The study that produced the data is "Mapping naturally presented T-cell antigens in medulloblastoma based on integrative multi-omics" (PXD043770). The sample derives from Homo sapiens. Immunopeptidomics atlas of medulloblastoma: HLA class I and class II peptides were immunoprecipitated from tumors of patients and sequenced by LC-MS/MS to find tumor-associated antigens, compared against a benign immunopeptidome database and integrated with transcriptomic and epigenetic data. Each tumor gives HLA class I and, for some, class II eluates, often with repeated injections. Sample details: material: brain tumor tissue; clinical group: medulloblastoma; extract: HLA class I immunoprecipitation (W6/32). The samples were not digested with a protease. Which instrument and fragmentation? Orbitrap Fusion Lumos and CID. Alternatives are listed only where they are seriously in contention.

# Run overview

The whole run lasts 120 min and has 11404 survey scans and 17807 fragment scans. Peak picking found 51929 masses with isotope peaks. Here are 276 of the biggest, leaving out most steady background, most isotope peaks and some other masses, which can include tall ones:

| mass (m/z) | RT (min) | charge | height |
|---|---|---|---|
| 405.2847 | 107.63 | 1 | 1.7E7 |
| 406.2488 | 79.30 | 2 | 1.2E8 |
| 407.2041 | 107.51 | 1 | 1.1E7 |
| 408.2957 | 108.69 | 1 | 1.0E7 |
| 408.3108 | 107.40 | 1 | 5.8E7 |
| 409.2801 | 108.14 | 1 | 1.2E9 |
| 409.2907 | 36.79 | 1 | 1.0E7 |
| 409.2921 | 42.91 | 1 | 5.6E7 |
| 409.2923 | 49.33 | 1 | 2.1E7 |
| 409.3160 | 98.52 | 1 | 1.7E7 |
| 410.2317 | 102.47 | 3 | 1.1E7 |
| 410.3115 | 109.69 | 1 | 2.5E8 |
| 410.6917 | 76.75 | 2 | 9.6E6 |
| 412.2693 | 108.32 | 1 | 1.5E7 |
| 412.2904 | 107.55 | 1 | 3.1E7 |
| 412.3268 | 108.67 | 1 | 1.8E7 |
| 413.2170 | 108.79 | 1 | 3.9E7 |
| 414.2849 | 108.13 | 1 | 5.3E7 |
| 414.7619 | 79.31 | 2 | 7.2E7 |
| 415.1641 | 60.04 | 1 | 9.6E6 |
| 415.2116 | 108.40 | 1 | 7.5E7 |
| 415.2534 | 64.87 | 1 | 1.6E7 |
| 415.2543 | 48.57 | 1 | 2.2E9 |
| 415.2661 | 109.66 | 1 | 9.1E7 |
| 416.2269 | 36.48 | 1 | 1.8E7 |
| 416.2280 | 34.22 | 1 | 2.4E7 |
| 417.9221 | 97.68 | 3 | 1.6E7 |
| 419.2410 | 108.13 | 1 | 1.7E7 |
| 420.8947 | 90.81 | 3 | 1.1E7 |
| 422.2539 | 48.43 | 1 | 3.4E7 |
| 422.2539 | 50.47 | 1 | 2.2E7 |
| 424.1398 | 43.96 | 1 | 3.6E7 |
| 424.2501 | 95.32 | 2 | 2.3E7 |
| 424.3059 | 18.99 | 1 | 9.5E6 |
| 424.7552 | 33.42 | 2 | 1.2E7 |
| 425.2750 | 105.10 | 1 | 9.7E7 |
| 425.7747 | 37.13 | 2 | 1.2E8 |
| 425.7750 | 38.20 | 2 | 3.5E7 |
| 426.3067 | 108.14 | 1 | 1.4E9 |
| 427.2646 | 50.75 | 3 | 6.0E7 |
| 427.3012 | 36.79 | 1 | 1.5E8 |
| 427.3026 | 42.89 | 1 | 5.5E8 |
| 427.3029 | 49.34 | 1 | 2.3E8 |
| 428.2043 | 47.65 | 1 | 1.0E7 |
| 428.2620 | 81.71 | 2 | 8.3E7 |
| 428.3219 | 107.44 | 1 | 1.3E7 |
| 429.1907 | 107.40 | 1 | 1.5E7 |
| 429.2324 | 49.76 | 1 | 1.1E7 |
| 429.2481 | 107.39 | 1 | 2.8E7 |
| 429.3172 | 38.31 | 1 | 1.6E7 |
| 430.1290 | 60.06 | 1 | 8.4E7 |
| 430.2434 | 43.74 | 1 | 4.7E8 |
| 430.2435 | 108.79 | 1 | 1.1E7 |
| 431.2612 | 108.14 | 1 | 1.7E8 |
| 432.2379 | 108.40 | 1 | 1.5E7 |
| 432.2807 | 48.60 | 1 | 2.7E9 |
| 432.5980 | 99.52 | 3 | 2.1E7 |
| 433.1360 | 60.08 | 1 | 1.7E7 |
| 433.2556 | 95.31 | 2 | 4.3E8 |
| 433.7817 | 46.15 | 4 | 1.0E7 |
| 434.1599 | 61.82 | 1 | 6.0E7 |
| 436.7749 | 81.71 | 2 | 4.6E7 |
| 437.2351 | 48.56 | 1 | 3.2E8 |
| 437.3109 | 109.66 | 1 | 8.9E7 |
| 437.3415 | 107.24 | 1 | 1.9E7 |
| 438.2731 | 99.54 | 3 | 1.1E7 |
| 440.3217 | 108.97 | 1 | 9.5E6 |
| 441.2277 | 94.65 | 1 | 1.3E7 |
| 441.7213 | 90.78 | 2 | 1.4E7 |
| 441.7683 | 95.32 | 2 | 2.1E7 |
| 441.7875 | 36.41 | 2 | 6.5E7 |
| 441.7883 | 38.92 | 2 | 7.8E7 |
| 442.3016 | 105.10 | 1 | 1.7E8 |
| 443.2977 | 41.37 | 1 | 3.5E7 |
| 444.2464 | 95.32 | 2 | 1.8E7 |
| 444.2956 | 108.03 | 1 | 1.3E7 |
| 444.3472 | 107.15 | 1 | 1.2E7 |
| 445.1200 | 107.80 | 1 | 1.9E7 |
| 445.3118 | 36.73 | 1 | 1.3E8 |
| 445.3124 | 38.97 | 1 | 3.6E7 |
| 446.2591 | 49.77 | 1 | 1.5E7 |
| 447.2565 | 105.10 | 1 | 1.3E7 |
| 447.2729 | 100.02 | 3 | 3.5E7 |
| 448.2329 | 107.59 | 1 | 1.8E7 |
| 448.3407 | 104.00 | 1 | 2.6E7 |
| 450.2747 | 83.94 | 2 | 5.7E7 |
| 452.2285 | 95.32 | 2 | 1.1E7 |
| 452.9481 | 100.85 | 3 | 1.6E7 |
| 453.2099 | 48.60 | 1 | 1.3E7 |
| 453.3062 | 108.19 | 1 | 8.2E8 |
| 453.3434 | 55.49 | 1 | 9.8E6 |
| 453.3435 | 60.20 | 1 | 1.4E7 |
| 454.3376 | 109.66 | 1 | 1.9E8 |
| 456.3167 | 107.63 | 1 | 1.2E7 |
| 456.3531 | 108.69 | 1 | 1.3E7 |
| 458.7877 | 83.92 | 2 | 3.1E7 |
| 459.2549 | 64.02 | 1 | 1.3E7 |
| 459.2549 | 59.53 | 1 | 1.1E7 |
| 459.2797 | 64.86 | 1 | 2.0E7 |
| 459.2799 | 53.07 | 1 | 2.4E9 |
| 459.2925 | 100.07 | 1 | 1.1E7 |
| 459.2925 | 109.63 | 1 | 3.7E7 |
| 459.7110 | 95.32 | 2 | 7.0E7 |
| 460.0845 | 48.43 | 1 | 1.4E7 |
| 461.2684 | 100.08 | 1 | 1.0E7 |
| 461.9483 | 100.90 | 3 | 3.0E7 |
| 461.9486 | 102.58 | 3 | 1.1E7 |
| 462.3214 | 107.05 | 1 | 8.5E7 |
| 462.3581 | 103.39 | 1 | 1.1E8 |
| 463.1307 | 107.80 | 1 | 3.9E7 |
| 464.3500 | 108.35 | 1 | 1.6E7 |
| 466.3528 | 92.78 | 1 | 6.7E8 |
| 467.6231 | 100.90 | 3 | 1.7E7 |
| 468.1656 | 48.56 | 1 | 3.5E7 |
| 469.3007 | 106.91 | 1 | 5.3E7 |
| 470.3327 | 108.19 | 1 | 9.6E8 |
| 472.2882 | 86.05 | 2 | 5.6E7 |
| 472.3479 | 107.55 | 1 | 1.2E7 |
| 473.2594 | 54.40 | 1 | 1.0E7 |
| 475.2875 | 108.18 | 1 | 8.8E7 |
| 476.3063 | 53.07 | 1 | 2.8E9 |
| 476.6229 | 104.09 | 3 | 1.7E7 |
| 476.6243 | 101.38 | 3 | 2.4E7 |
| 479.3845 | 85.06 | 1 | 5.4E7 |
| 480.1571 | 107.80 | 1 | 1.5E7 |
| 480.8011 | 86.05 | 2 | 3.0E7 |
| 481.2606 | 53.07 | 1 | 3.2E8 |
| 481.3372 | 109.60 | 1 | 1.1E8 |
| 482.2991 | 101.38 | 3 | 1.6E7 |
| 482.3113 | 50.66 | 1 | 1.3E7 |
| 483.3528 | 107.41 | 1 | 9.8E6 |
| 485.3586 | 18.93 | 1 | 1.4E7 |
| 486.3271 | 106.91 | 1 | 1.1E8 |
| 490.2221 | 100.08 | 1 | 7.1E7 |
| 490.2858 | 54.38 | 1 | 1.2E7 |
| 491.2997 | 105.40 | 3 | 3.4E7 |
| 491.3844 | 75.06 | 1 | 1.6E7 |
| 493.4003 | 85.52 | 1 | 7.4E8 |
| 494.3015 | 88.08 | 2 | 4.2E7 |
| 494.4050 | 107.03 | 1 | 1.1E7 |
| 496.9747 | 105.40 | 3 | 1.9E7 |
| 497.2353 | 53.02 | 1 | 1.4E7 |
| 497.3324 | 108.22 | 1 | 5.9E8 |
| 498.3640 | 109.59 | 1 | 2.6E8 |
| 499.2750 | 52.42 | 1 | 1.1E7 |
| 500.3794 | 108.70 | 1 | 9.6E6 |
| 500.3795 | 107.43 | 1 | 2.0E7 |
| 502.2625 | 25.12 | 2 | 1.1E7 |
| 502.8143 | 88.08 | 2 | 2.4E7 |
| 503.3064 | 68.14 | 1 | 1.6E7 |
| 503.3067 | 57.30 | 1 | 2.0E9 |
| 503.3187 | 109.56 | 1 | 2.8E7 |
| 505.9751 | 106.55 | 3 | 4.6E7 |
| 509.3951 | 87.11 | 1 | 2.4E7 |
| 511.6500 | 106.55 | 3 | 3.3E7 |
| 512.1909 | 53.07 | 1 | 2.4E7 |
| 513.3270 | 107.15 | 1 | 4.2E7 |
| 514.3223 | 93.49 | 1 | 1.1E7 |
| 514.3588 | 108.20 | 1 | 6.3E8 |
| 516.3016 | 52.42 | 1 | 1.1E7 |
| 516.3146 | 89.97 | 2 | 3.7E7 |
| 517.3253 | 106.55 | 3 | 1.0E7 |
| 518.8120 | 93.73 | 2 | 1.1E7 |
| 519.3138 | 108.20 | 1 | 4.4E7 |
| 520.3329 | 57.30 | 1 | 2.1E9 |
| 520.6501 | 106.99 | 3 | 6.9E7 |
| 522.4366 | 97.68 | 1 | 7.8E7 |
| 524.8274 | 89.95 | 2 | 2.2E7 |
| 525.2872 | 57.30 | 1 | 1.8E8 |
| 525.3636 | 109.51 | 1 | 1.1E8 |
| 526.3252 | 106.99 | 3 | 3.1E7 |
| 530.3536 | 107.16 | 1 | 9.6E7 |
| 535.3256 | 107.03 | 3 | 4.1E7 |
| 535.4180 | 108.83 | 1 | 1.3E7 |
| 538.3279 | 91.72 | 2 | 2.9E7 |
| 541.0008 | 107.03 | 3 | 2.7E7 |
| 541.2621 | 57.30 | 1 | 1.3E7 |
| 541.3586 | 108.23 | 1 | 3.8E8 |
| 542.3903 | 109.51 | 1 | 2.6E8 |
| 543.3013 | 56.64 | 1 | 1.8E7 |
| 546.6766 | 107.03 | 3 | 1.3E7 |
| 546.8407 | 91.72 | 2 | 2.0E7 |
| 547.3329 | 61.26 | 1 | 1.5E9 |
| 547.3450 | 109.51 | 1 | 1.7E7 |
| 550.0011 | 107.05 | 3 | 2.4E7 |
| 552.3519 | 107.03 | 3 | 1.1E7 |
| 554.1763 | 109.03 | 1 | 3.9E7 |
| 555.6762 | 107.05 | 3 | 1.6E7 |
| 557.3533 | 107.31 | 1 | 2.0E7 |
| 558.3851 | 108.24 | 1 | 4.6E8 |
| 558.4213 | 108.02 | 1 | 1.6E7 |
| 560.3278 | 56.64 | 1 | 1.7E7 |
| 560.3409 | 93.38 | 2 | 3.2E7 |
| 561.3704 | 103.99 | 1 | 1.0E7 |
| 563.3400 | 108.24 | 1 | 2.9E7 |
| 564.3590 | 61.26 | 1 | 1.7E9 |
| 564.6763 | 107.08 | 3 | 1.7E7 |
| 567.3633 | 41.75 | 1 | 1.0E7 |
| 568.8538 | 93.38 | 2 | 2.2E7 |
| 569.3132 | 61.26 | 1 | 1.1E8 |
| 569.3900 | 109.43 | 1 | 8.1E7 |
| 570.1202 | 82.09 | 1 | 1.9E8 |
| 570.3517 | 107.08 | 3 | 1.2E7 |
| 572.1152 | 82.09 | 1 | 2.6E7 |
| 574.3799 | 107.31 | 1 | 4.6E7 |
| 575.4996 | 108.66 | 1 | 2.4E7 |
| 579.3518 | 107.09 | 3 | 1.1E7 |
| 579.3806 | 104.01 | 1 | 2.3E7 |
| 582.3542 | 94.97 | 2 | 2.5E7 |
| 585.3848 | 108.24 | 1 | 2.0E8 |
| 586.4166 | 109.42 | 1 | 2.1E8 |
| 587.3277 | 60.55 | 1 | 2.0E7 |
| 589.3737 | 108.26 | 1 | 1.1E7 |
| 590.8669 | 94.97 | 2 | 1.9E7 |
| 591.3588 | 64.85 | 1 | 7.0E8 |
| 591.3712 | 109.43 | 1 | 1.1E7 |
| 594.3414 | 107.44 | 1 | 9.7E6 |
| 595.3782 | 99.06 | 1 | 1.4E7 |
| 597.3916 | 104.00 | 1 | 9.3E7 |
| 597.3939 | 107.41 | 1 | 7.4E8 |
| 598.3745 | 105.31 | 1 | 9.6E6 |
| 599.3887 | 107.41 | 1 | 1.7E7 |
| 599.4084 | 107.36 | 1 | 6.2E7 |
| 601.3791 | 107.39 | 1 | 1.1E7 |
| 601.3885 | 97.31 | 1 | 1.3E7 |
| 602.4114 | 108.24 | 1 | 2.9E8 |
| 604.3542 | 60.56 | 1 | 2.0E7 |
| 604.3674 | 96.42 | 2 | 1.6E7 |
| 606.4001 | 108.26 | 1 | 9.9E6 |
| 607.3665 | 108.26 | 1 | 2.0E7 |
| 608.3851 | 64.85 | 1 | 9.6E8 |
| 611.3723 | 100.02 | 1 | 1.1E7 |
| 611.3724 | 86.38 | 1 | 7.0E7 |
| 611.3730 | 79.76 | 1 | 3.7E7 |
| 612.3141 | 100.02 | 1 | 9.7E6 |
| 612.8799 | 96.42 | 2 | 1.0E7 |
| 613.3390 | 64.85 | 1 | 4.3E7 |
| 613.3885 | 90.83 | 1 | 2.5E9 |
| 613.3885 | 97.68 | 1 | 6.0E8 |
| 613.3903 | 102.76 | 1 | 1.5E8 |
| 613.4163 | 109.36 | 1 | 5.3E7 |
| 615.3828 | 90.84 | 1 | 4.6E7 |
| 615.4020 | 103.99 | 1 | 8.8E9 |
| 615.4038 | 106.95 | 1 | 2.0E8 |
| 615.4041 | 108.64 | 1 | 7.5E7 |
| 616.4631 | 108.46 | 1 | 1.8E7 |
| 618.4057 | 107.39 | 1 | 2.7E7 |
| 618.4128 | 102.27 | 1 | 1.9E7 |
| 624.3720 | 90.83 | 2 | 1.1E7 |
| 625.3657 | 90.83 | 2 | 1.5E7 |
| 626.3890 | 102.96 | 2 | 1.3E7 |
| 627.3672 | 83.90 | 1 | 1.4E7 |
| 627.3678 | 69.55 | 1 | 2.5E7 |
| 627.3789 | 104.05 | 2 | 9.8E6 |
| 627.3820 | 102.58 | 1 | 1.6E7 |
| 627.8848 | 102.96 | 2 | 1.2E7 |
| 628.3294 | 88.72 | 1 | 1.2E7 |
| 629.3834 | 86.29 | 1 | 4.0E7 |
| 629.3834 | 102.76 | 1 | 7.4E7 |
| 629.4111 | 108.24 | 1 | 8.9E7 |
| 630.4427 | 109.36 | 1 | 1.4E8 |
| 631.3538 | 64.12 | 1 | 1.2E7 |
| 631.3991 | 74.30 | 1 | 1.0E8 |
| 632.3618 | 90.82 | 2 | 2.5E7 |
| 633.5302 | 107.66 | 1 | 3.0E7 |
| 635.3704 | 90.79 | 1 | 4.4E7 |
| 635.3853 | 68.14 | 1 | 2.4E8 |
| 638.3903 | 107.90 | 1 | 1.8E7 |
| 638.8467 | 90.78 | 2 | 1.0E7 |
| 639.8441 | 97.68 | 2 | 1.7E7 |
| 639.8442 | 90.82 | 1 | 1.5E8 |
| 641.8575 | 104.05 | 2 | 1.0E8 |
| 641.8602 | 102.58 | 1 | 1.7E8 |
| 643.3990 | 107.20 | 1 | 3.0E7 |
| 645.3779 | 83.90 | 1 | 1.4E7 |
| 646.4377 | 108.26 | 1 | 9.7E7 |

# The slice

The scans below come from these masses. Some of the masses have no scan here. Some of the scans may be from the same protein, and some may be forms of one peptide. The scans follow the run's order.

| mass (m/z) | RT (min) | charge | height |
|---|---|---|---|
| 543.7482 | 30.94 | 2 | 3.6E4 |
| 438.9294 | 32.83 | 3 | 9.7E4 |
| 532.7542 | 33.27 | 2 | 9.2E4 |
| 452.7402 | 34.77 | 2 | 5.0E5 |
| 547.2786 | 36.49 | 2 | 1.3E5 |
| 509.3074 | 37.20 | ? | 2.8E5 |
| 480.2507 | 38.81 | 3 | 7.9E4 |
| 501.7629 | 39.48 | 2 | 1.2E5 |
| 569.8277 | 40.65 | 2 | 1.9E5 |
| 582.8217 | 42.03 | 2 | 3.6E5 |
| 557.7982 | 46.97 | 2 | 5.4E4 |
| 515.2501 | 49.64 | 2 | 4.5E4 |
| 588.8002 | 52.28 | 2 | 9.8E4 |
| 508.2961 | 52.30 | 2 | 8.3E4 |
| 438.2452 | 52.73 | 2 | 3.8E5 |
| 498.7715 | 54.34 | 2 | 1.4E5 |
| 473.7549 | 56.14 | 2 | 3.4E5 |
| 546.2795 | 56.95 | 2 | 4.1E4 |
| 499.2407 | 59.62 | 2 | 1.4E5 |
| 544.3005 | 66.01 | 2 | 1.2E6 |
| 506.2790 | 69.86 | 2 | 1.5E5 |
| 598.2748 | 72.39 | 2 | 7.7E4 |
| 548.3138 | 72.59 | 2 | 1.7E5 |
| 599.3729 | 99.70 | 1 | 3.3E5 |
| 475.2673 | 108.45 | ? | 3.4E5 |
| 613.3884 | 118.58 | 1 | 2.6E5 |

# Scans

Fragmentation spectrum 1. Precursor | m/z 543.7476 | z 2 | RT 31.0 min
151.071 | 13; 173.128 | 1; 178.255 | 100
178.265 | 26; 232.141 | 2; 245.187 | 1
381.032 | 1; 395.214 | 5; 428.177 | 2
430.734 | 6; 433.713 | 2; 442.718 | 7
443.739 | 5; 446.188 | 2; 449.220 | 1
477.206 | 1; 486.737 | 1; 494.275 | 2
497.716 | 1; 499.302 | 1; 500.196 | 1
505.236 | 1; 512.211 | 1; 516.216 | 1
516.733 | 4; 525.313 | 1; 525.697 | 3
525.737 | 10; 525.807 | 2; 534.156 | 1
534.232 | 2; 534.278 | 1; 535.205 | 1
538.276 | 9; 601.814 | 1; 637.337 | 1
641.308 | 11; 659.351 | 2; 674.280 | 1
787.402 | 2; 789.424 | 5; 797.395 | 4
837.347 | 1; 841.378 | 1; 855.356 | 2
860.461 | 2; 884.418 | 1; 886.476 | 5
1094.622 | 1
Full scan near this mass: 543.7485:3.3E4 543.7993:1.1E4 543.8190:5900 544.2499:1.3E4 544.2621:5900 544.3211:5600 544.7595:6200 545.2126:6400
Peaks accounted for:
- 232.141: y(2)
- 428.177: b(5)-H2O
- 433.713: y(8)-H2O++
- 442.718: y(8)++
- 446.188: b(5)
- 494.275: y(4)
- 641.308: y(5)
- 674.280: b(7)-H2O
- 797.395: y(7)
- 837.347: b(8)-H2O
- 855.356: b(8)
Potential peptides:
  DSSGVM(ox)VYGR | 0.90
Source protein: Dystrobrevin alpha (DTNA, Q9Y4J8)

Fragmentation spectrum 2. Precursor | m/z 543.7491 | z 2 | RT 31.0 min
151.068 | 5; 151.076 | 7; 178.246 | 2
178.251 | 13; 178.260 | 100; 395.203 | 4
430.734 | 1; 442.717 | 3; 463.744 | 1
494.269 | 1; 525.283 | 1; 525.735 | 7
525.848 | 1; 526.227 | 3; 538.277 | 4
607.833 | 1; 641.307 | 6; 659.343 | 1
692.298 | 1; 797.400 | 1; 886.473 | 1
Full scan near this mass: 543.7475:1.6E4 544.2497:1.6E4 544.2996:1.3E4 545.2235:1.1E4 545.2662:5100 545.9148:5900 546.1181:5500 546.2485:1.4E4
The same precursor as scan 1 and at about the same time. Recurring here: that scan's y(4), y(5), y(7) and y(8)++.
Peaks accounted for:
- 395.203: y(3)
- 442.717: y(8)++
- 494.269: y(4)
- 641.307: y(5)
- 692.298: b(7)
- 797.400: y(7)
Potential peptides:
  DSSGVM(ox)VYGR | 0.90
Source protein: Dystrobrevin alpha (DTNA, Q9Y4J8)

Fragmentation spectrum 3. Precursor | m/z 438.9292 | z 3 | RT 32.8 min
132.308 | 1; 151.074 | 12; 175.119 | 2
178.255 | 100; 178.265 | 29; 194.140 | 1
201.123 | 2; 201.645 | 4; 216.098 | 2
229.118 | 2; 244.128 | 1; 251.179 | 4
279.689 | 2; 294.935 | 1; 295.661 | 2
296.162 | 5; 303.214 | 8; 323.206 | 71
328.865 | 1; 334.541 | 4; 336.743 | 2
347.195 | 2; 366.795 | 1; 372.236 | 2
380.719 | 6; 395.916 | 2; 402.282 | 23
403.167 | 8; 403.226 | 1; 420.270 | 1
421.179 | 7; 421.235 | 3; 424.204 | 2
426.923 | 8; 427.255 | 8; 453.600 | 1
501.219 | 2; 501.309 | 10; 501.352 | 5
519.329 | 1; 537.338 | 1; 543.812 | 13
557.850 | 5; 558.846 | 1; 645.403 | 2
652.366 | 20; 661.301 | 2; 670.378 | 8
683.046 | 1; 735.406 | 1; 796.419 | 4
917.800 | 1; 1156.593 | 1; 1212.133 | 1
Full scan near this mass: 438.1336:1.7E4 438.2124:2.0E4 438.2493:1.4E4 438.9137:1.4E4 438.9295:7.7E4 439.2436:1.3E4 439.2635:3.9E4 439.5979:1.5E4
Peaks accounted for:
- 175.119: y(1)
- 201.123: internal LD-CO
- 201.645: y(3)++
- 229.118: internal LD
- 244.128: internal SGV
- 251.179: y(4)++
- 279.689: y(5)++
- 296.162: b(3)-H2O
- 303.214: y(2)
- 323.206: y(6)++
- 334.541: y(9)+++
- 372.236: y(10)+++
- 380.719: y(7)++
- 395.916: y(11)+++
- 402.282: y(3)
- 501.309: y(9)++
- 501.352: y(4)
- 537.338: b(5)-H2O
- 557.850: y(10)++
- 645.403: y(6)
- 652.366: b(6)-H2O
- 670.378: b(6)
- 796.419: b(8)-H2O
Potential peptides:
  EAIKLDSGVVKR | 0.99
Source protein: Serine/threonine-protein kinase DCLK2 (DCLK2, Q8N568)

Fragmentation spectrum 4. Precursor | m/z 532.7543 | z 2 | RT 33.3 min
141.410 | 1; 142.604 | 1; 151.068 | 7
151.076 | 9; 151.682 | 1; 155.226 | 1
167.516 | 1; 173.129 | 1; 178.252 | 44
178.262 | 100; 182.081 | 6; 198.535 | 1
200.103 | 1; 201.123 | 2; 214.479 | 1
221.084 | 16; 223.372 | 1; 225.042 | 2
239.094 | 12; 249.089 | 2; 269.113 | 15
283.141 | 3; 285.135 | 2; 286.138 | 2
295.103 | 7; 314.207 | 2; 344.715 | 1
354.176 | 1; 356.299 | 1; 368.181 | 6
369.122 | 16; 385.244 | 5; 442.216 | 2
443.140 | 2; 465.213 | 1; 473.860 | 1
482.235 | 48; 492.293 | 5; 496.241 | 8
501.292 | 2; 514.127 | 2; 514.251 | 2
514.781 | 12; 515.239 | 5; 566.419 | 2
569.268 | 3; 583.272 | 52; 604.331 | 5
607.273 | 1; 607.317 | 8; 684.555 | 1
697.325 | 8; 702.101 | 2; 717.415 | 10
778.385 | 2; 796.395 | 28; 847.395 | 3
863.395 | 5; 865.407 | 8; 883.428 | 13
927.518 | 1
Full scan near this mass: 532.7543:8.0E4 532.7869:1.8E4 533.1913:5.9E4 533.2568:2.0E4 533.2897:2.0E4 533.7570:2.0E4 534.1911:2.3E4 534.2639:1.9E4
Peaks accounted for:
- 182.081: y(1)
- 200.103: b(2)
- 269.113: y(2)
- 283.141: internal QPG
- 354.176: b(4)
- 368.181: y(3)
- 465.213: b(5)-NH3
- 482.235: b(5)
- 496.241: y(4)
- 569.268: b(6)
- 583.272: y(5)
- 697.325: b(7)
- 778.385: b(8)-H2O
- 796.395: b(8)
- 847.395: y(8)-H2O
- 865.407: y(8)
- 883.428: b(9)
Potential peptides:
  AQPGQSQVSY | 0.99
Source protein: Latent-transforming growth factor beta-binding protein 1 (LTBP1, Q14766)

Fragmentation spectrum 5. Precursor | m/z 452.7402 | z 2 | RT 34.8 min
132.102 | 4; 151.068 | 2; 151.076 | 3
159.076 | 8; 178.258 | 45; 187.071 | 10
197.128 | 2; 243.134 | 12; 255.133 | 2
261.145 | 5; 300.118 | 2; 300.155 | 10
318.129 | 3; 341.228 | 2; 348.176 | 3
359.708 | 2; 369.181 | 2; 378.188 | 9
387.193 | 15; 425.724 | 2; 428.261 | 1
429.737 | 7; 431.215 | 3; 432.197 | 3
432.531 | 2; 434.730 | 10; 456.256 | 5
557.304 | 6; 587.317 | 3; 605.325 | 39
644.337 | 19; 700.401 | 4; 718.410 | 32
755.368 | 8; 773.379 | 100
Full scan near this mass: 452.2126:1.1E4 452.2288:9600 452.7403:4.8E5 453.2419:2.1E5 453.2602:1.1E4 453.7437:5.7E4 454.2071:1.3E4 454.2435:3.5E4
Peaks accounted for:
- 132.102: y(1)
- 159.076: a(2)
- 187.071: b(2)
- 243.134: y(2)-H2O
- 261.145: y(2)
- 300.118: internal TSE-H2O
- 300.155: b(3)
- 318.129: internal TSE
- 341.228: internal AIR
- 348.176: y(3)
- 359.708: y(6)++
- 378.188: b(7)-H2O++
- 387.193: b(7)++
- 428.261: a(4)
- 431.215: y(4)-H2O
- 456.256: b(4)
- 557.304: b(5)
- 587.317: y(5)-H2O
- 605.325: y(5)
- 644.337: b(6)
- 700.401: y(6)-H2O
- 718.410: y(6)
- 755.368: b(7)-H2O
- 773.379: b(7)
Potential peptides:
  DAIRTSEI | 0.95
Source protein: Protein C1orf43 (C1orf43, Q9BWL3)

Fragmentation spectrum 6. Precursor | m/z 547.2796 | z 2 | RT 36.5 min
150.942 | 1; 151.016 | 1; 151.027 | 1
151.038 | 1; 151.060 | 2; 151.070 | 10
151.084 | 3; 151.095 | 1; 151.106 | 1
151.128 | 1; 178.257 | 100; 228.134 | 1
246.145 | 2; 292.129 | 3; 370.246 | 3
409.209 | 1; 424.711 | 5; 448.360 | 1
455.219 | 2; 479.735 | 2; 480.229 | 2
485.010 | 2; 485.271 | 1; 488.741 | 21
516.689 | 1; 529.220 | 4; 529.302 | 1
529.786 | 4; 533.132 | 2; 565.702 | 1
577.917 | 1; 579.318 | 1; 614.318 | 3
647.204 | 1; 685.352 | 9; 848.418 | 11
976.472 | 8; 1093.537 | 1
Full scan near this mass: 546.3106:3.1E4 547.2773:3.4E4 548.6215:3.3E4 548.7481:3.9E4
Peaks accounted for:
- 228.134: y(2)-H2O
- 246.145: y(2)
- 370.246: b(3)
- 409.209: y(3)
- 424.711: b(7)++
- 479.735: b(8)-H2O++
- 480.229: b(8)-NH3++
- 485.271: b(4)
- 488.741: b(8)++
- 614.318: b(5)
- 685.352: b(6)
- 848.418: b(7)
- 976.472: b(8)
Potential peptides:
  KLQDEAYQV | 0.99
Source protein: Dystrobrevin alpha (DTNA, Q9Y4J8)

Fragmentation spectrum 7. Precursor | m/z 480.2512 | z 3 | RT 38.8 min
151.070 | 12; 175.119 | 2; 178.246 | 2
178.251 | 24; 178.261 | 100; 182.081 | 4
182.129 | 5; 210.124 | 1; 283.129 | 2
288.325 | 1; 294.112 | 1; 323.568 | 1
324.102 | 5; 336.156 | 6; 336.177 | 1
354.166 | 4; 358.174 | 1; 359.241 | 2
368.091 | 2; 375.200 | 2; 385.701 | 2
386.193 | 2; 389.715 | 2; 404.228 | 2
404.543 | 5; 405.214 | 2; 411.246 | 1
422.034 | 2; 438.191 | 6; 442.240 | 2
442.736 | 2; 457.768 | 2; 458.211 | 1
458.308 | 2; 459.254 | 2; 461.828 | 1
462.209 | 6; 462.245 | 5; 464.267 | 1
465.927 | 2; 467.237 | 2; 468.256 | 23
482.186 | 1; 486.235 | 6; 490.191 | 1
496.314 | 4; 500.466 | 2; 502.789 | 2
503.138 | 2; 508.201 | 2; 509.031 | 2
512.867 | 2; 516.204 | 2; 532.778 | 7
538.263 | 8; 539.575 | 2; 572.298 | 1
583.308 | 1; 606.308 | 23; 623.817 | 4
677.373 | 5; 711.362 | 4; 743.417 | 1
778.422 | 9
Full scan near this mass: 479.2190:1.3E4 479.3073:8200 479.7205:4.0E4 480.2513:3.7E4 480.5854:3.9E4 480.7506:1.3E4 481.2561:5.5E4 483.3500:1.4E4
Peaks accounted for:
- 175.119: y(1)
- 210.124: b(2)-H2O
- 358.174: b(3)-NH3
- 375.200: b(3)
- 385.701: b(6)-H2O++
- 386.193: b(6)-NH3++
- 404.228: y(6)++
- 404.543: y(9)+++
- 442.240: b(7)-H2O++
- 442.736: b(7)-NH3++
- 459.254: y(7)-H2O++
- 468.256: y(7)++
- 486.235: b(4)-H2O
- 532.778: b(8)++
- 538.263: y(4)
- 606.308: y(9)++
- 623.817: b(10)-H2O++
Potential peptides:
  QVFEQRIYAER | 0.99
Source protein: Nucleus accumbens-associated protein 2 (NACC2, Q96BF6)

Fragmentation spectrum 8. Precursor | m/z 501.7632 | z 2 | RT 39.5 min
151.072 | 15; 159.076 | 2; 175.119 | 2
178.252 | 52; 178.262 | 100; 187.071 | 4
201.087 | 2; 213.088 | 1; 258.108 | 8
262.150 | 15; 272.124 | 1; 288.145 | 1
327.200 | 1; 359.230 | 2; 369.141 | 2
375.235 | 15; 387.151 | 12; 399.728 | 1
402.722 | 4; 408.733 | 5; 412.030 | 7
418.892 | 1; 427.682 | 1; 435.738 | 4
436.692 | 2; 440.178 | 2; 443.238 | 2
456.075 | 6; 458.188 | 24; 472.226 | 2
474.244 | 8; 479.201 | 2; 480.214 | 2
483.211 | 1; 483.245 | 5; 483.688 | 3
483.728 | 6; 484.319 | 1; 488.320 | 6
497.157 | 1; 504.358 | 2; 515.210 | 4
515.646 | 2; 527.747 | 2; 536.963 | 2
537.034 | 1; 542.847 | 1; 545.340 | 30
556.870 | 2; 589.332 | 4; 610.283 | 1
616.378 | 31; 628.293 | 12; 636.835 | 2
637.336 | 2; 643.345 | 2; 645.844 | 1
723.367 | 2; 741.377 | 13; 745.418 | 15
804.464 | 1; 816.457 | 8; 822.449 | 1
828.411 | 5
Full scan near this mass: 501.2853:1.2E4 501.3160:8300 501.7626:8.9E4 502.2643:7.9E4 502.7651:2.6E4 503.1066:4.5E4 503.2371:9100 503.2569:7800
Peaks accounted for:
- 159.076: a(2)
- 175.119: y(1)
- 187.071: b(2)
- 201.087: internal AE
- 258.108: b(3)
- 262.150: y(2)
- 272.124: internal AAE
- 369.141: b(4)-H2O
- 375.235: y(3)
- 387.151: b(4)
- 399.728: y(8)-H2O++
- 408.733: y(8)++
- 435.738: y(9)-NH3++
- 440.178: b(5)-H2O
- 458.188: b(5)
- 488.320: y(4)
- 515.210: b(6)
- 545.340: y(5)
- 610.283: b(7)-H2O
- 616.378: y(6)
- 628.293: b(7)
- 723.367: b(8)-H2O
- 741.377: b(8)
- 745.418: y(7)
- 816.457: y(8)
- 828.411: b(9)
Potential peptides:
  DAAEAGLLSR | 0.99
Source protein: Synaptotagmin-11 (SYT11, Q9BT88)

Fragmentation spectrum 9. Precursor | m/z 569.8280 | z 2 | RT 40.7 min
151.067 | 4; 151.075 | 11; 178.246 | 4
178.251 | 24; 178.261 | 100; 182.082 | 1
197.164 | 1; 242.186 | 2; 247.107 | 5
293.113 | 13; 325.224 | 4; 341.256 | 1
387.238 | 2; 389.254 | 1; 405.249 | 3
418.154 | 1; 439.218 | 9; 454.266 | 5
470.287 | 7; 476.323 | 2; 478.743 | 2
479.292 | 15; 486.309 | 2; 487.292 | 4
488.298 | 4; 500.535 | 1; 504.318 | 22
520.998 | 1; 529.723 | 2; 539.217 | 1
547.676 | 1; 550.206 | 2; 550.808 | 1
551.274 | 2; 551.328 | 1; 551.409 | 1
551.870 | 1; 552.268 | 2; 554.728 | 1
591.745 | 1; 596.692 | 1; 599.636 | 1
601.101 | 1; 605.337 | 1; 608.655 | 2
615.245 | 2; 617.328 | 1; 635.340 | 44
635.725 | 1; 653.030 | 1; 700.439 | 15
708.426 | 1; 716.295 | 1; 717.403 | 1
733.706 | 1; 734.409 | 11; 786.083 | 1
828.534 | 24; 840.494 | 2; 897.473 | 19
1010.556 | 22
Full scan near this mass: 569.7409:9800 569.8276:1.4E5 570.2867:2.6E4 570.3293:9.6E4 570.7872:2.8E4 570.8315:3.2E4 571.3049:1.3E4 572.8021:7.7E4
Peaks accounted for:
- 182.082: y(1)
- 242.186: b(2)
- 293.113: y(2)-H2O
- 325.224: internal PVK
- 387.238: b(3)-H2O
- 405.249: b(3)
- 439.218: y(3)
- 454.266: internal PVKE
- 470.287: b(8)-H2O++
- 476.323: a(4)
- 479.292: b(8)++
- 486.309: b(4)-H2O
- 487.292: b(4)-NH3
- 504.318: b(4)
- 617.328: y(5)-H2O
- 635.340: y(5)
- 700.439: b(6)
- 734.409: y(6)
- 828.534: b(7)
- 897.473: y(7)
- 1010.556: y(8)
Potential peptides:
  KLYVPVKEY | 0.99
Source protein: KH domain-containing RNA-binding protein QKI (QKI, Q96PU8)

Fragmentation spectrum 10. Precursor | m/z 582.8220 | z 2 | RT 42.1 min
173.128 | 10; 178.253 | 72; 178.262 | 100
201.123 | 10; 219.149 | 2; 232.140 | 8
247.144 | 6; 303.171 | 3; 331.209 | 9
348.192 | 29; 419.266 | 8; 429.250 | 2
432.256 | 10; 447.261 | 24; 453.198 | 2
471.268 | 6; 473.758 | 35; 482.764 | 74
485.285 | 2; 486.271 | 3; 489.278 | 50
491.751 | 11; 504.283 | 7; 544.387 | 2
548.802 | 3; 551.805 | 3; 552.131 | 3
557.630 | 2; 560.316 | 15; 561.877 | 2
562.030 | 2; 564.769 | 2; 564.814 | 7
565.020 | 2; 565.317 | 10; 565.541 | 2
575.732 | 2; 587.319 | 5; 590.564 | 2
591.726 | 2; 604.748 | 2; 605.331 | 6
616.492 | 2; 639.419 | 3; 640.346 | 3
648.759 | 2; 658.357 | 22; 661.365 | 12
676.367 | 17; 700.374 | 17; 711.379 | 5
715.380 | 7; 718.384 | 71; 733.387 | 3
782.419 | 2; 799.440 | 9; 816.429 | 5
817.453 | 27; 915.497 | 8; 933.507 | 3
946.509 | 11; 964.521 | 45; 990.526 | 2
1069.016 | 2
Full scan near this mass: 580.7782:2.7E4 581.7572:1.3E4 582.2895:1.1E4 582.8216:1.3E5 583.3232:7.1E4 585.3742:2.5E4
Peaks accounted for:
- 173.128: a(2)
- 201.123: b(2)
- 219.149: internal VF-CO
- 232.140: y(2)
- 247.144: internal VF
- 331.209: y(3)
- 348.192: b(3)
- 419.266: a(4)
- 429.250: b(4)-H2O
- 432.256: y(4)
- 447.261: b(4)
- 471.268: y(5)-H2O
- 473.758: y(10)-H2O++
- 482.764: y(10)++
- 486.271: b(5)-H2O
- 489.278: y(5)
- 504.283: b(5)
- 560.316: y(6)
- 587.319: b(6)-H2O
- 605.331: b(6)
- 658.357: b(7)-H2O
- 661.365: y(7)
- 676.367: b(7)
- 700.374: y(8)-H2O
- 715.380: b(8)-H2O
- 718.384: y(8)
- 733.387: b(8)
- 799.440: y(9)-H2O
- 816.429: b(9)-H2O
- 817.453: y(9)
- 915.497: b(10)-H2O
- 933.507: b(10)
- 946.509: y(10)-H2O
- 964.521: y(10)
- 990.526: b(11)
Potential peptides:
  TVFVGTAGTVGR | 0.99
Source protein: Testis-specific Y-encoded-like protein 5 (TSPYL5, Q86VY4)

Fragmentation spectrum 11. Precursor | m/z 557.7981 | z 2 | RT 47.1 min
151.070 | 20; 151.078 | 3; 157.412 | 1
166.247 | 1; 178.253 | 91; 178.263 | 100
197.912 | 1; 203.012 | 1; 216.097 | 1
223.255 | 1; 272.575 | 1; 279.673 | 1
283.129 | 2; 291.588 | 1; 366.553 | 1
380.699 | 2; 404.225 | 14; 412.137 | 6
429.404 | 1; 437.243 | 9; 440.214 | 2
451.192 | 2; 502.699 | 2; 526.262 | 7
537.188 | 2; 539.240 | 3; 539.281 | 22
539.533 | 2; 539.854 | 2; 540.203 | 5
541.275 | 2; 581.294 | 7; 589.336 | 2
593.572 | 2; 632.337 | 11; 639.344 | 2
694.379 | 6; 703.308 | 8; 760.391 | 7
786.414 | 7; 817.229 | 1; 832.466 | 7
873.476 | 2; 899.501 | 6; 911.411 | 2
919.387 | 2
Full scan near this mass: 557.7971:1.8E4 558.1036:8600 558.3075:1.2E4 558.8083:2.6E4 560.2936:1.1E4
Peaks accounted for:
- 216.097: b(2)
- 283.129: y(2)
- 526.262: y(4)
- 589.336: b(5)
- 639.344: y(5)
- 786.414: y(6)
- 832.466: b(7)
- 899.501: y(7)
Potential peptides:
  SQIFISRTY | 0.90
Source protein: Rab GDP dissociation inhibitor beta (GDI2, P50395)

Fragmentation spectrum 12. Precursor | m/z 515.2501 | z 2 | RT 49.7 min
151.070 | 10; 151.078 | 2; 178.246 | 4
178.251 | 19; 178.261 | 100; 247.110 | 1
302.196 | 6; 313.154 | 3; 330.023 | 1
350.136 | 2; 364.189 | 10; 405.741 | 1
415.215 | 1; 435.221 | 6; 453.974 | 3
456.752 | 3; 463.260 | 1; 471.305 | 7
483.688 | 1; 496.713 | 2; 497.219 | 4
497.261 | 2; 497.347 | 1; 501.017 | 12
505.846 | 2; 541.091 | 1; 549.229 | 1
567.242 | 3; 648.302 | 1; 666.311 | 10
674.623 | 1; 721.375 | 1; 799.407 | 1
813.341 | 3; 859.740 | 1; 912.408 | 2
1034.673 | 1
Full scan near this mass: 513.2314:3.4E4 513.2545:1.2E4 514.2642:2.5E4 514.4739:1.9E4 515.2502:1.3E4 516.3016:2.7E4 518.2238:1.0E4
Peaks accounted for:
- 364.189: y(3)
- 463.260: y(4)
- 549.229: b(5)-H2O
- 567.242: b(5)
- 648.302: b(6)-H2O
- 666.311: b(6)
- 813.341: b(7)
- 912.408: b(8)
Potential peptides:
  TSNTYVM(ox)VV | 0.90
Source protein: Ras-related GTP-binding protein A (RRAGA, Q7L523) (or a close relative)

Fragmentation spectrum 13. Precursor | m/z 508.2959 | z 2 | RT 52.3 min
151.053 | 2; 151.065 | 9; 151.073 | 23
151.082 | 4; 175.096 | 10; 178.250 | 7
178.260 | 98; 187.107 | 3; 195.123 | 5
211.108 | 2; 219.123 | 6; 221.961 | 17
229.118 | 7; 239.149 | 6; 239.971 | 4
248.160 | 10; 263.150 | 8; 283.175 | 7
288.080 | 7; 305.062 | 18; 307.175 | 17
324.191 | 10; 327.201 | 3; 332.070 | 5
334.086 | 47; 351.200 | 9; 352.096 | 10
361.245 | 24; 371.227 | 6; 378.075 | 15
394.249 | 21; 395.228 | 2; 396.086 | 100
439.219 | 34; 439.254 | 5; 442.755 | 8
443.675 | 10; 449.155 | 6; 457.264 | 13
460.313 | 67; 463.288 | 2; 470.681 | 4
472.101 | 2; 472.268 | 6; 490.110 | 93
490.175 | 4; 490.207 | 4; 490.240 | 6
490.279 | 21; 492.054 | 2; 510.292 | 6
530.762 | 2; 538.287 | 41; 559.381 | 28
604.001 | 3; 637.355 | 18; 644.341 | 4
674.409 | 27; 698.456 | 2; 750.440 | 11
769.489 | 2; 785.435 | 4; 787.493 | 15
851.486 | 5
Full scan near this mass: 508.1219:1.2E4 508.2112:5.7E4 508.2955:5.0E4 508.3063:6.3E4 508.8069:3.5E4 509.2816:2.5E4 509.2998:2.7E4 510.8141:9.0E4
Peaks accounted for: -
Potential peptides: no reliable match

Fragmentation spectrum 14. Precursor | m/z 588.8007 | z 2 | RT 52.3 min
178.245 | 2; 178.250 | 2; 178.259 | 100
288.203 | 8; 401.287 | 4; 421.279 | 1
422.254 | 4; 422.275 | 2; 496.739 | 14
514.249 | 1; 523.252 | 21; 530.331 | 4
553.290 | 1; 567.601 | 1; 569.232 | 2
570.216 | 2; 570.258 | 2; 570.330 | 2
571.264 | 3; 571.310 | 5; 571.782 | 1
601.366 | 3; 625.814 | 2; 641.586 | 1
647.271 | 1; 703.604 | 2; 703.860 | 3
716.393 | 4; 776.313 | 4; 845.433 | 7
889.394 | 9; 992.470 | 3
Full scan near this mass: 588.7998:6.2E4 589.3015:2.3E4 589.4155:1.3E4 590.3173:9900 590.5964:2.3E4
Peaks accounted for:
- 288.203: y(2)
- 401.287: y(3)
- 496.739: y(8)++
- 514.249: b(9)-H2O++
- 523.252: b(9)++
- 530.331: y(4)
- 601.366: y(5)
- 647.271: b(6)
- 716.393: y(6)
- 776.313: b(7)
- 845.433: y(7)
- 889.394: b(8)
- 992.470: y(8)
Potential peptides:
  ALM(ox)EDAEIRL | 0.99
Source protein: Protein EFR3 homolog B (EFR3B, Q9Y2G0)

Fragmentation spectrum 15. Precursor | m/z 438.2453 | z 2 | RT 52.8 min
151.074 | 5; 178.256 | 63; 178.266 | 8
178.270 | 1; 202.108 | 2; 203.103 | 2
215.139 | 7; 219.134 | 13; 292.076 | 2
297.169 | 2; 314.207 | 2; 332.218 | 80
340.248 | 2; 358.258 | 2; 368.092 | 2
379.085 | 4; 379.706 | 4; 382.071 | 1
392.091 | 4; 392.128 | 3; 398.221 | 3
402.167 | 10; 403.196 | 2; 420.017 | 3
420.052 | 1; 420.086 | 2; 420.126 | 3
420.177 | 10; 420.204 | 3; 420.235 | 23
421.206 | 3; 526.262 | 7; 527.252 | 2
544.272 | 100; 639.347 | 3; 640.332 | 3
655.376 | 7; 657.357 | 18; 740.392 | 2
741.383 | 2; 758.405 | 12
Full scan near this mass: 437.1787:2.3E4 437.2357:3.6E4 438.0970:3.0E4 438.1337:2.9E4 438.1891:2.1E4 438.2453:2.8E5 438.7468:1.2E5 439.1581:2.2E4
Peaks accounted for:
- 203.103: b(2)
- 215.139: internal LT
- 219.134: y(2)
- 314.207: y(3)-H2O
- 332.218: y(3)
- 526.262: b(6)-H2O
- 544.272: b(6)
- 639.347: b(7)-H2O
- 640.332: b(7)-NH3
- 655.376: y(7)-H2O
- 657.357: b(7)
- 740.392: b(8)-H2O
- 741.383: b(8)-NH3
- 758.405: b(8)
Potential peptides:
  TTNGGILTV | 0.99
Source protein: UAP56-interacting factor (FYTTD1, Q96QD9)

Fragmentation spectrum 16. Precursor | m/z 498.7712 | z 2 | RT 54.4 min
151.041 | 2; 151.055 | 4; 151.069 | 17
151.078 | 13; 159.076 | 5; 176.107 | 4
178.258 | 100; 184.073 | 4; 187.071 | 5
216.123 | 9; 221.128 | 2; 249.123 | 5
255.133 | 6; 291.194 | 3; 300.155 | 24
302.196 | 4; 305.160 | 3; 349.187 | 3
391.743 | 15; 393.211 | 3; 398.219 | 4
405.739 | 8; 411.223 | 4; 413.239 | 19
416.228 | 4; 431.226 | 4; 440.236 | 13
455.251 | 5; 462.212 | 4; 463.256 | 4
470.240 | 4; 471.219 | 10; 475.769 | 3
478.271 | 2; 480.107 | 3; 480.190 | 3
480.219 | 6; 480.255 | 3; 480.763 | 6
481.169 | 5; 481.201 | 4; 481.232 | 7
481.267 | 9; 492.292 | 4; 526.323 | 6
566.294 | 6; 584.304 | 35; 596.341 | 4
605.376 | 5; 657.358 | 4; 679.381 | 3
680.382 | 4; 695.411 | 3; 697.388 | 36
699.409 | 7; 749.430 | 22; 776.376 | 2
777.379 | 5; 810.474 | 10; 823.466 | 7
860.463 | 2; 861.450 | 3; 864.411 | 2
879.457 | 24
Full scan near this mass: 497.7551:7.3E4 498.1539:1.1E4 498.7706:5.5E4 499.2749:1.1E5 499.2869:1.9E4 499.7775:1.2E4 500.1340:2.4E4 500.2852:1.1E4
Peaks accounted for:
- 159.076: a(2)
- 187.071: b(2)
- 300.155: b(3)
- 405.739: y(7)++
- 413.239: b(4)
- 431.226: b(8)-H2O++
- 440.236: b(8)++
- 471.219: y(4)
- 526.323: b(5)
- 566.294: y(5)-H2O
- 584.304: y(5)
- 679.381: y(6)-H2O
- 697.388: y(6)
- 810.474: y(7)
- 861.450: b(8)-H2O
- 879.457: b(8)
Potential peptides:
  DALLIHDTV | 0.99
Source protein: ATP-dependent RNA helicase DHX58 (DHX58, Q96C10)

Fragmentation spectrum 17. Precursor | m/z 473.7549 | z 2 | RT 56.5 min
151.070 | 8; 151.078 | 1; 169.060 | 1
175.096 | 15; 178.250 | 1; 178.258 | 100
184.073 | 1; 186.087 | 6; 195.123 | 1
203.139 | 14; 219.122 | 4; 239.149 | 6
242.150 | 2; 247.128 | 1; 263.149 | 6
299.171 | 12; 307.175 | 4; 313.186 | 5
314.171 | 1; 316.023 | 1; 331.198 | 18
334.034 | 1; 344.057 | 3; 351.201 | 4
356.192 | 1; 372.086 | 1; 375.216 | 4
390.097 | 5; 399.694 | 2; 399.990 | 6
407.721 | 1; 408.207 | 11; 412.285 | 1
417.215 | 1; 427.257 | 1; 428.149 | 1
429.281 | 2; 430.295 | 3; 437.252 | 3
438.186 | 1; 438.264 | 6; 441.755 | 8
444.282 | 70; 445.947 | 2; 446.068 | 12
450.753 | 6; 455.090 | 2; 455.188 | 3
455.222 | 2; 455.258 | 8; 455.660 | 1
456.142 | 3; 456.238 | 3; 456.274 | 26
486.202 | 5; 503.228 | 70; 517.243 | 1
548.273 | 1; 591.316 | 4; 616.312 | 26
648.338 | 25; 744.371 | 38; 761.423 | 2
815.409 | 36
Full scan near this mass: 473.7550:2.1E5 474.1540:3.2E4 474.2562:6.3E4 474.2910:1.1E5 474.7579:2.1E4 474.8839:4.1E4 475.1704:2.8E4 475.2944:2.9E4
Peaks accounted for:
- 169.060: b(2)-NH3
- 186.087: b(2)
- 203.139: y(2)
- 242.150: internal QI
- 299.171: b(3)
- 313.186: y(3)-H2O
- 314.171: y(3)-NH3
- 331.198: y(3)
- 356.192: b(4)
- 427.257: y(4)-NH3
- 441.755: p-CH4SO++
- 444.282: y(4)
- 486.202: b(5)-NH3
- 503.228: b(5)
- 591.316: y(5)
- 616.312: b(6)
- 648.338: y(6)
- 744.371: b(7)
- 761.423: y(7)
- 815.409: b(8)
Potential peptides:
  GQIGM(ox)IQAL | 0.99
Source protein: Sodium/potassium-transporting ATPase subunit alpha-2 (ATP1A2, P50993) (or a close relative)

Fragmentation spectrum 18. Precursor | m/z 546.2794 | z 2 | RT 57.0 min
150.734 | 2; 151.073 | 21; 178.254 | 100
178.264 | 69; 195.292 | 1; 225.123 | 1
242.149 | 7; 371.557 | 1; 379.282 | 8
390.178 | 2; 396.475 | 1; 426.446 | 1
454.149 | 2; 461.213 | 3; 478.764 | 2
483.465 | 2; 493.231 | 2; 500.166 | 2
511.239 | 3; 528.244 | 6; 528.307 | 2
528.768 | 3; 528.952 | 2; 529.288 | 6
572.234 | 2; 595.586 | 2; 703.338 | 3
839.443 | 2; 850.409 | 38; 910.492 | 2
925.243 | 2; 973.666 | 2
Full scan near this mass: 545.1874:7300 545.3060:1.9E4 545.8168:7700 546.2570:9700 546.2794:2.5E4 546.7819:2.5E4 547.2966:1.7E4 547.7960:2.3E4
Peaks accounted for:
- 225.123: b(2)-NH3
- 242.149: b(2)
- 390.178: y(3)
- 461.213: y(4)
- 703.338: y(6)
- 839.443: b(7)
- 850.409: y(7)
Potential peptides:
  IQFEIAHAY | 0.99
Source protein: KIF-binding protein (KIFBP, Q96EK5)

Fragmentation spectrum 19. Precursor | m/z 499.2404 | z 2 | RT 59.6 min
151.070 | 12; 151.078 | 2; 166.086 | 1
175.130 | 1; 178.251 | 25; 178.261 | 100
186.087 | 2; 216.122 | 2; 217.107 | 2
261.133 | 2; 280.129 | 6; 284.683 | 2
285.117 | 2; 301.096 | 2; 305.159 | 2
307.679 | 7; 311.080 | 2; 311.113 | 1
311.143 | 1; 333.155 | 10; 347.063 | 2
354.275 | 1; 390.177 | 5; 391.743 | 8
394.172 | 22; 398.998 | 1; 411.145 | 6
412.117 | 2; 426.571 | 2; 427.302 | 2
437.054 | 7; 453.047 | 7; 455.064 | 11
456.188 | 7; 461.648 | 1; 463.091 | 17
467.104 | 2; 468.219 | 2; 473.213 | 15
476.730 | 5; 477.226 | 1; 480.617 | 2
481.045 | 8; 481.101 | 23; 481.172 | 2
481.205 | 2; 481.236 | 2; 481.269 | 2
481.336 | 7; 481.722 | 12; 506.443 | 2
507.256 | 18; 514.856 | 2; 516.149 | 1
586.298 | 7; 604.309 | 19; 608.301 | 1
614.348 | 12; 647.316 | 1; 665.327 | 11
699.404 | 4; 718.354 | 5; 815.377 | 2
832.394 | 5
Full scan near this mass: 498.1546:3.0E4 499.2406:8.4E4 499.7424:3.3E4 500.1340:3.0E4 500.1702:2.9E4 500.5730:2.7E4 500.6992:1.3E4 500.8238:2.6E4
Peaks accounted for:
- 166.086: y(1)
- 186.087: b(2)
- 280.129: y(2)
- 305.159: a(3)
- 333.155: b(3)
- 390.177: b(4)
- 394.172: y(3)
- 473.213: b(5)-H2O
- 507.256: y(4)
- 586.298: b(6)-H2O
- 604.309: b(6)
- 608.301: y(5)
- 647.316: y(6)-H2O
- 665.327: y(6)
- 718.354: b(7)
- 832.394: b(8)
Potential peptides:
  GQFGTINNF | 0.99
Source protein: Beclin-1 (BECN1, Q14457)

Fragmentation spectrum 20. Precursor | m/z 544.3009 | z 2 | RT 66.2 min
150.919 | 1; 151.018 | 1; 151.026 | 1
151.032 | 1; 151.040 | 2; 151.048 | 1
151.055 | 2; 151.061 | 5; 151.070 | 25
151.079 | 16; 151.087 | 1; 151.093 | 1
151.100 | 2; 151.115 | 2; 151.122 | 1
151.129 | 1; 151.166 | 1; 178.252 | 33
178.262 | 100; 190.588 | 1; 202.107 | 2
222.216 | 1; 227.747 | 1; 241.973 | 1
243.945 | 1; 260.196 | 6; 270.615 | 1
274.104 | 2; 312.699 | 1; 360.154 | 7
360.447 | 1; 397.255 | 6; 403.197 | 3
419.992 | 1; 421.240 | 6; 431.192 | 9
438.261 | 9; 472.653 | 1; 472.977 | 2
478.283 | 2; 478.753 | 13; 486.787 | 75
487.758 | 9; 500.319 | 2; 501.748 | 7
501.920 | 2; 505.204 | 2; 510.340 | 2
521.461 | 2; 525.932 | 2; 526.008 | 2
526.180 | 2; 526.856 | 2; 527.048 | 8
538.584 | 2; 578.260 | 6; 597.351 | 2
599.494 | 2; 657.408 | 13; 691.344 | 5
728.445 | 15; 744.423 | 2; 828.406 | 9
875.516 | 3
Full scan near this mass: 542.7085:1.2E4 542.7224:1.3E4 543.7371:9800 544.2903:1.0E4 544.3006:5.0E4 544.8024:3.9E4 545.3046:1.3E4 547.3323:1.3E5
Peaks accounted for:
- 260.196: y(2)
- 360.154: b(3)
- 397.255: y(3)
- 403.197: a(4)
- 431.192: b(4)
- 438.261: y(7)++
- 478.753: b(8)++
- 486.787: y(8)++
- 510.340: y(4)
- 578.260: b(5)
- 657.408: y(5)
- 691.344: b(6)
- 728.445: y(6)
- 828.406: b(7)
- 875.516: y(7)
Potential peptides:
  DPFAFIHKI | 0.99
Source protein: Lysine-specific demethylase 5B (KDM5B, Q9UGL1)

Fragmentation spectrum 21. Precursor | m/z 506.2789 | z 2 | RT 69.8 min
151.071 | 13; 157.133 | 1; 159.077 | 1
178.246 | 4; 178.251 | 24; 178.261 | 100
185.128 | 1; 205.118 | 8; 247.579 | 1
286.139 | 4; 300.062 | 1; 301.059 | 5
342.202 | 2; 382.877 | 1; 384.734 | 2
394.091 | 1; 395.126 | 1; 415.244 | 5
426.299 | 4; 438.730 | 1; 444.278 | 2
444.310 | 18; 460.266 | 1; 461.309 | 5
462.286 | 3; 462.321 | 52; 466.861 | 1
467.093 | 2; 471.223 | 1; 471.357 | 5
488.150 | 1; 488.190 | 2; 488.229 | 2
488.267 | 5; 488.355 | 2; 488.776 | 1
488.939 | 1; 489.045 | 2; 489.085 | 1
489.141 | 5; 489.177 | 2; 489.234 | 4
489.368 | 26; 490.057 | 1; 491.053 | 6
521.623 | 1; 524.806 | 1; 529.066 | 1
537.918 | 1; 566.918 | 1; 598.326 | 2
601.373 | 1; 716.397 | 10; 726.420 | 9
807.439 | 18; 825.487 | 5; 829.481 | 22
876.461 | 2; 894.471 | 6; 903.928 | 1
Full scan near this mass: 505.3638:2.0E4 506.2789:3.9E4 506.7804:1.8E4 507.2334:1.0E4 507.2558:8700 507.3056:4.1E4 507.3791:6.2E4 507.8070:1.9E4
Peaks accounted for:
- 159.077: a(2)
- 205.118: y(2)
- 286.139: b(3)
- 438.730: b(8)-H2O++
- 598.326: y(5)
- 726.420: y(6)
- 807.439: b(7)
- 825.487: y(7)
- 876.461: b(8)-H2O
- 894.471: b(8)
Potential peptides:
  DAVKFFVSV | 0.90
Source protein: C-Jun-amino-terminal kinase-interacting protein 3 (MAPK8IP3, Q9UPT6)

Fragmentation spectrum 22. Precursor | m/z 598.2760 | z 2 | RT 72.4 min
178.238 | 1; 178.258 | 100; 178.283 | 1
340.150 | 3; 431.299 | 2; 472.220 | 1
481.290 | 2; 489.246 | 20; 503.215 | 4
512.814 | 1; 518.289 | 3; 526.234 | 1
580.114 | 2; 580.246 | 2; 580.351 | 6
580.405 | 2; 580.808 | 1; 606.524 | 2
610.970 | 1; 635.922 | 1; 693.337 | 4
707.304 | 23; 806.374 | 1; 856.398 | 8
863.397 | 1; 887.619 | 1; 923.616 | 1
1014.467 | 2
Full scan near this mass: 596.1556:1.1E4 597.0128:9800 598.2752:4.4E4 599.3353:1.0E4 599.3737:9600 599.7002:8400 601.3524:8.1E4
Peaks accounted for:
- 340.150: y(3)
- 472.220: b(5)-NH3
- 489.246: b(5)
- 503.215: y(4)
- 693.337: b(7)
- 707.304: y(6)
- 806.374: y(7)
- 856.398: b(8)
- 863.397: y(8)
- 1014.467: b(10)
Potential peptides:
  GQFGVGFYSAY | 0.99
Source protein: Heat shock protein HSP 90-alpha (HSP90AA1, P07900) (or a close relative)

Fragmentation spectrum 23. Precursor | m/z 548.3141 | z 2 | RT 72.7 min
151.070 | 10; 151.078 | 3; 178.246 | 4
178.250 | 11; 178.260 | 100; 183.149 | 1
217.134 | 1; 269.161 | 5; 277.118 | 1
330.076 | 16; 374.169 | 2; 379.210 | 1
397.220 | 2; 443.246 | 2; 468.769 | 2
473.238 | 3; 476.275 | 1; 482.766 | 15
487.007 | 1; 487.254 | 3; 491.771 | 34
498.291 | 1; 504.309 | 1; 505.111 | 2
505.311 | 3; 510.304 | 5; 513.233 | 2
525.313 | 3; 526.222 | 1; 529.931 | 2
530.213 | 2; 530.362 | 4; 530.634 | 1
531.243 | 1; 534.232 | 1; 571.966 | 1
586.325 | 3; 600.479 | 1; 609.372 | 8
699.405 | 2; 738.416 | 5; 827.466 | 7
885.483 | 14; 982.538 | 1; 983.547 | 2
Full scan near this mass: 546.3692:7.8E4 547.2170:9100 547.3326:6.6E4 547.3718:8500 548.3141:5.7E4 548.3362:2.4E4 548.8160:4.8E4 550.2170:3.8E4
Peaks accounted for:
- 183.149: a(2)
- 269.161: y(2)
- 374.169: internal PFE
- 379.210: y(3)-H2O
- 397.220: y(3)
- 443.246: y(7)++
- 473.238: internal PFEV
- 482.766: b(8)++
- 487.254: b(4)
- 491.771: y(8)++
- 510.304: y(4)
- 586.325: b(5)
- 609.372: y(5)
- 699.405: b(6)
- 738.416: y(6)
- 827.466: b(7)
- 885.483: y(7)
- 982.538: y(8)
Potential peptides:
  LPFEVLQHI | 0.99
Source protein: F-box only protein 30 (FBXO30, Q8TB52)

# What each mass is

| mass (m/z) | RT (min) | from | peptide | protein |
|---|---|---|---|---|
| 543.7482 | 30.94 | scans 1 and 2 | DSSGVM(ox)VYGR | DTNA |
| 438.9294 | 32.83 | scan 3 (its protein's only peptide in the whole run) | EAIKLDSGVVKR | DCLK2 (rests on one peptide) |
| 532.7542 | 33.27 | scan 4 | AQPGQSQVSY | LTBP1 |
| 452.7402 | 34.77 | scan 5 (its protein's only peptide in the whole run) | DAIRTSEI | C1orf43 (rests on one peptide) |
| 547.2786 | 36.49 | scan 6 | KLQDEAYQV | DTNA |
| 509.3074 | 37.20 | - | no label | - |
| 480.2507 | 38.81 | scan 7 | QVFEQRIYAER | NACC2 |
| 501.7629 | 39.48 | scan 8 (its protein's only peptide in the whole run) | DAAEAGLLSR | SYT11 (rests on one peptide) |
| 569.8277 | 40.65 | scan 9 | KLYVPVKEY | QKI |
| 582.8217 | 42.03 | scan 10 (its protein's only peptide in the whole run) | TVFVGTAGTVGR | TSPYL5 (rests on one peptide) |
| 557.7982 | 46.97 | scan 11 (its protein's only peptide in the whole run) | SQIFISRTY | GDI2 (rests on one peptide) |
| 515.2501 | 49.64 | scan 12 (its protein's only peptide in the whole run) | TSNTYVM(ox)VV | RRAGA (or a close relative) (rests on one peptide) |
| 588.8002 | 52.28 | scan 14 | ALM(ox)EDAEIRL | EFR3B |
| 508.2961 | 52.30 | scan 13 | no label | - |
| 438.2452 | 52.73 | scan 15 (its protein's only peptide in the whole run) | TTNGGILTV | FYTTD1 (rests on one peptide) |
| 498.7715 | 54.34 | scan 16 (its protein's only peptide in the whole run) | DALLIHDTV | DHX58 (rests on one peptide) |
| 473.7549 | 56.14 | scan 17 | GQIGM(ox)IQAL | ATP1A2 (or a close relative) |
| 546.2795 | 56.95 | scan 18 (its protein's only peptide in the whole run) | IQFEIAHAY | KIFBP (rests on one peptide) |
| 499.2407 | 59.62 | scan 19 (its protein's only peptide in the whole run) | GQFGTINNF | BECN1 (rests on one peptide) |
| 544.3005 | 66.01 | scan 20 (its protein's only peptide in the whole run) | DPFAFIHKI | KDM5B (rests on one peptide) |
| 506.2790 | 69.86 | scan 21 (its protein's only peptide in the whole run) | DAVKFFVSV | MAPK8IP3 (rests on one peptide) |
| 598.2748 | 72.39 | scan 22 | GQFGVGFYSAY | HSP90AA1 (or a close relative) |
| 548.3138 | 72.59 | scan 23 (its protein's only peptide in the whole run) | LPFEVLQHI | FBXO30 (rests on one peptide) |
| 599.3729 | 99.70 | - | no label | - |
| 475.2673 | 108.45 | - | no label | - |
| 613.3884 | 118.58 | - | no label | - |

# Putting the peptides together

- Scans 1, 2 and 6: 2 peptides of Dystrobrevin alpha (DTNA, Q9Y4J8). These scans cover residues 157-166 and 731-739 of its 743 residues.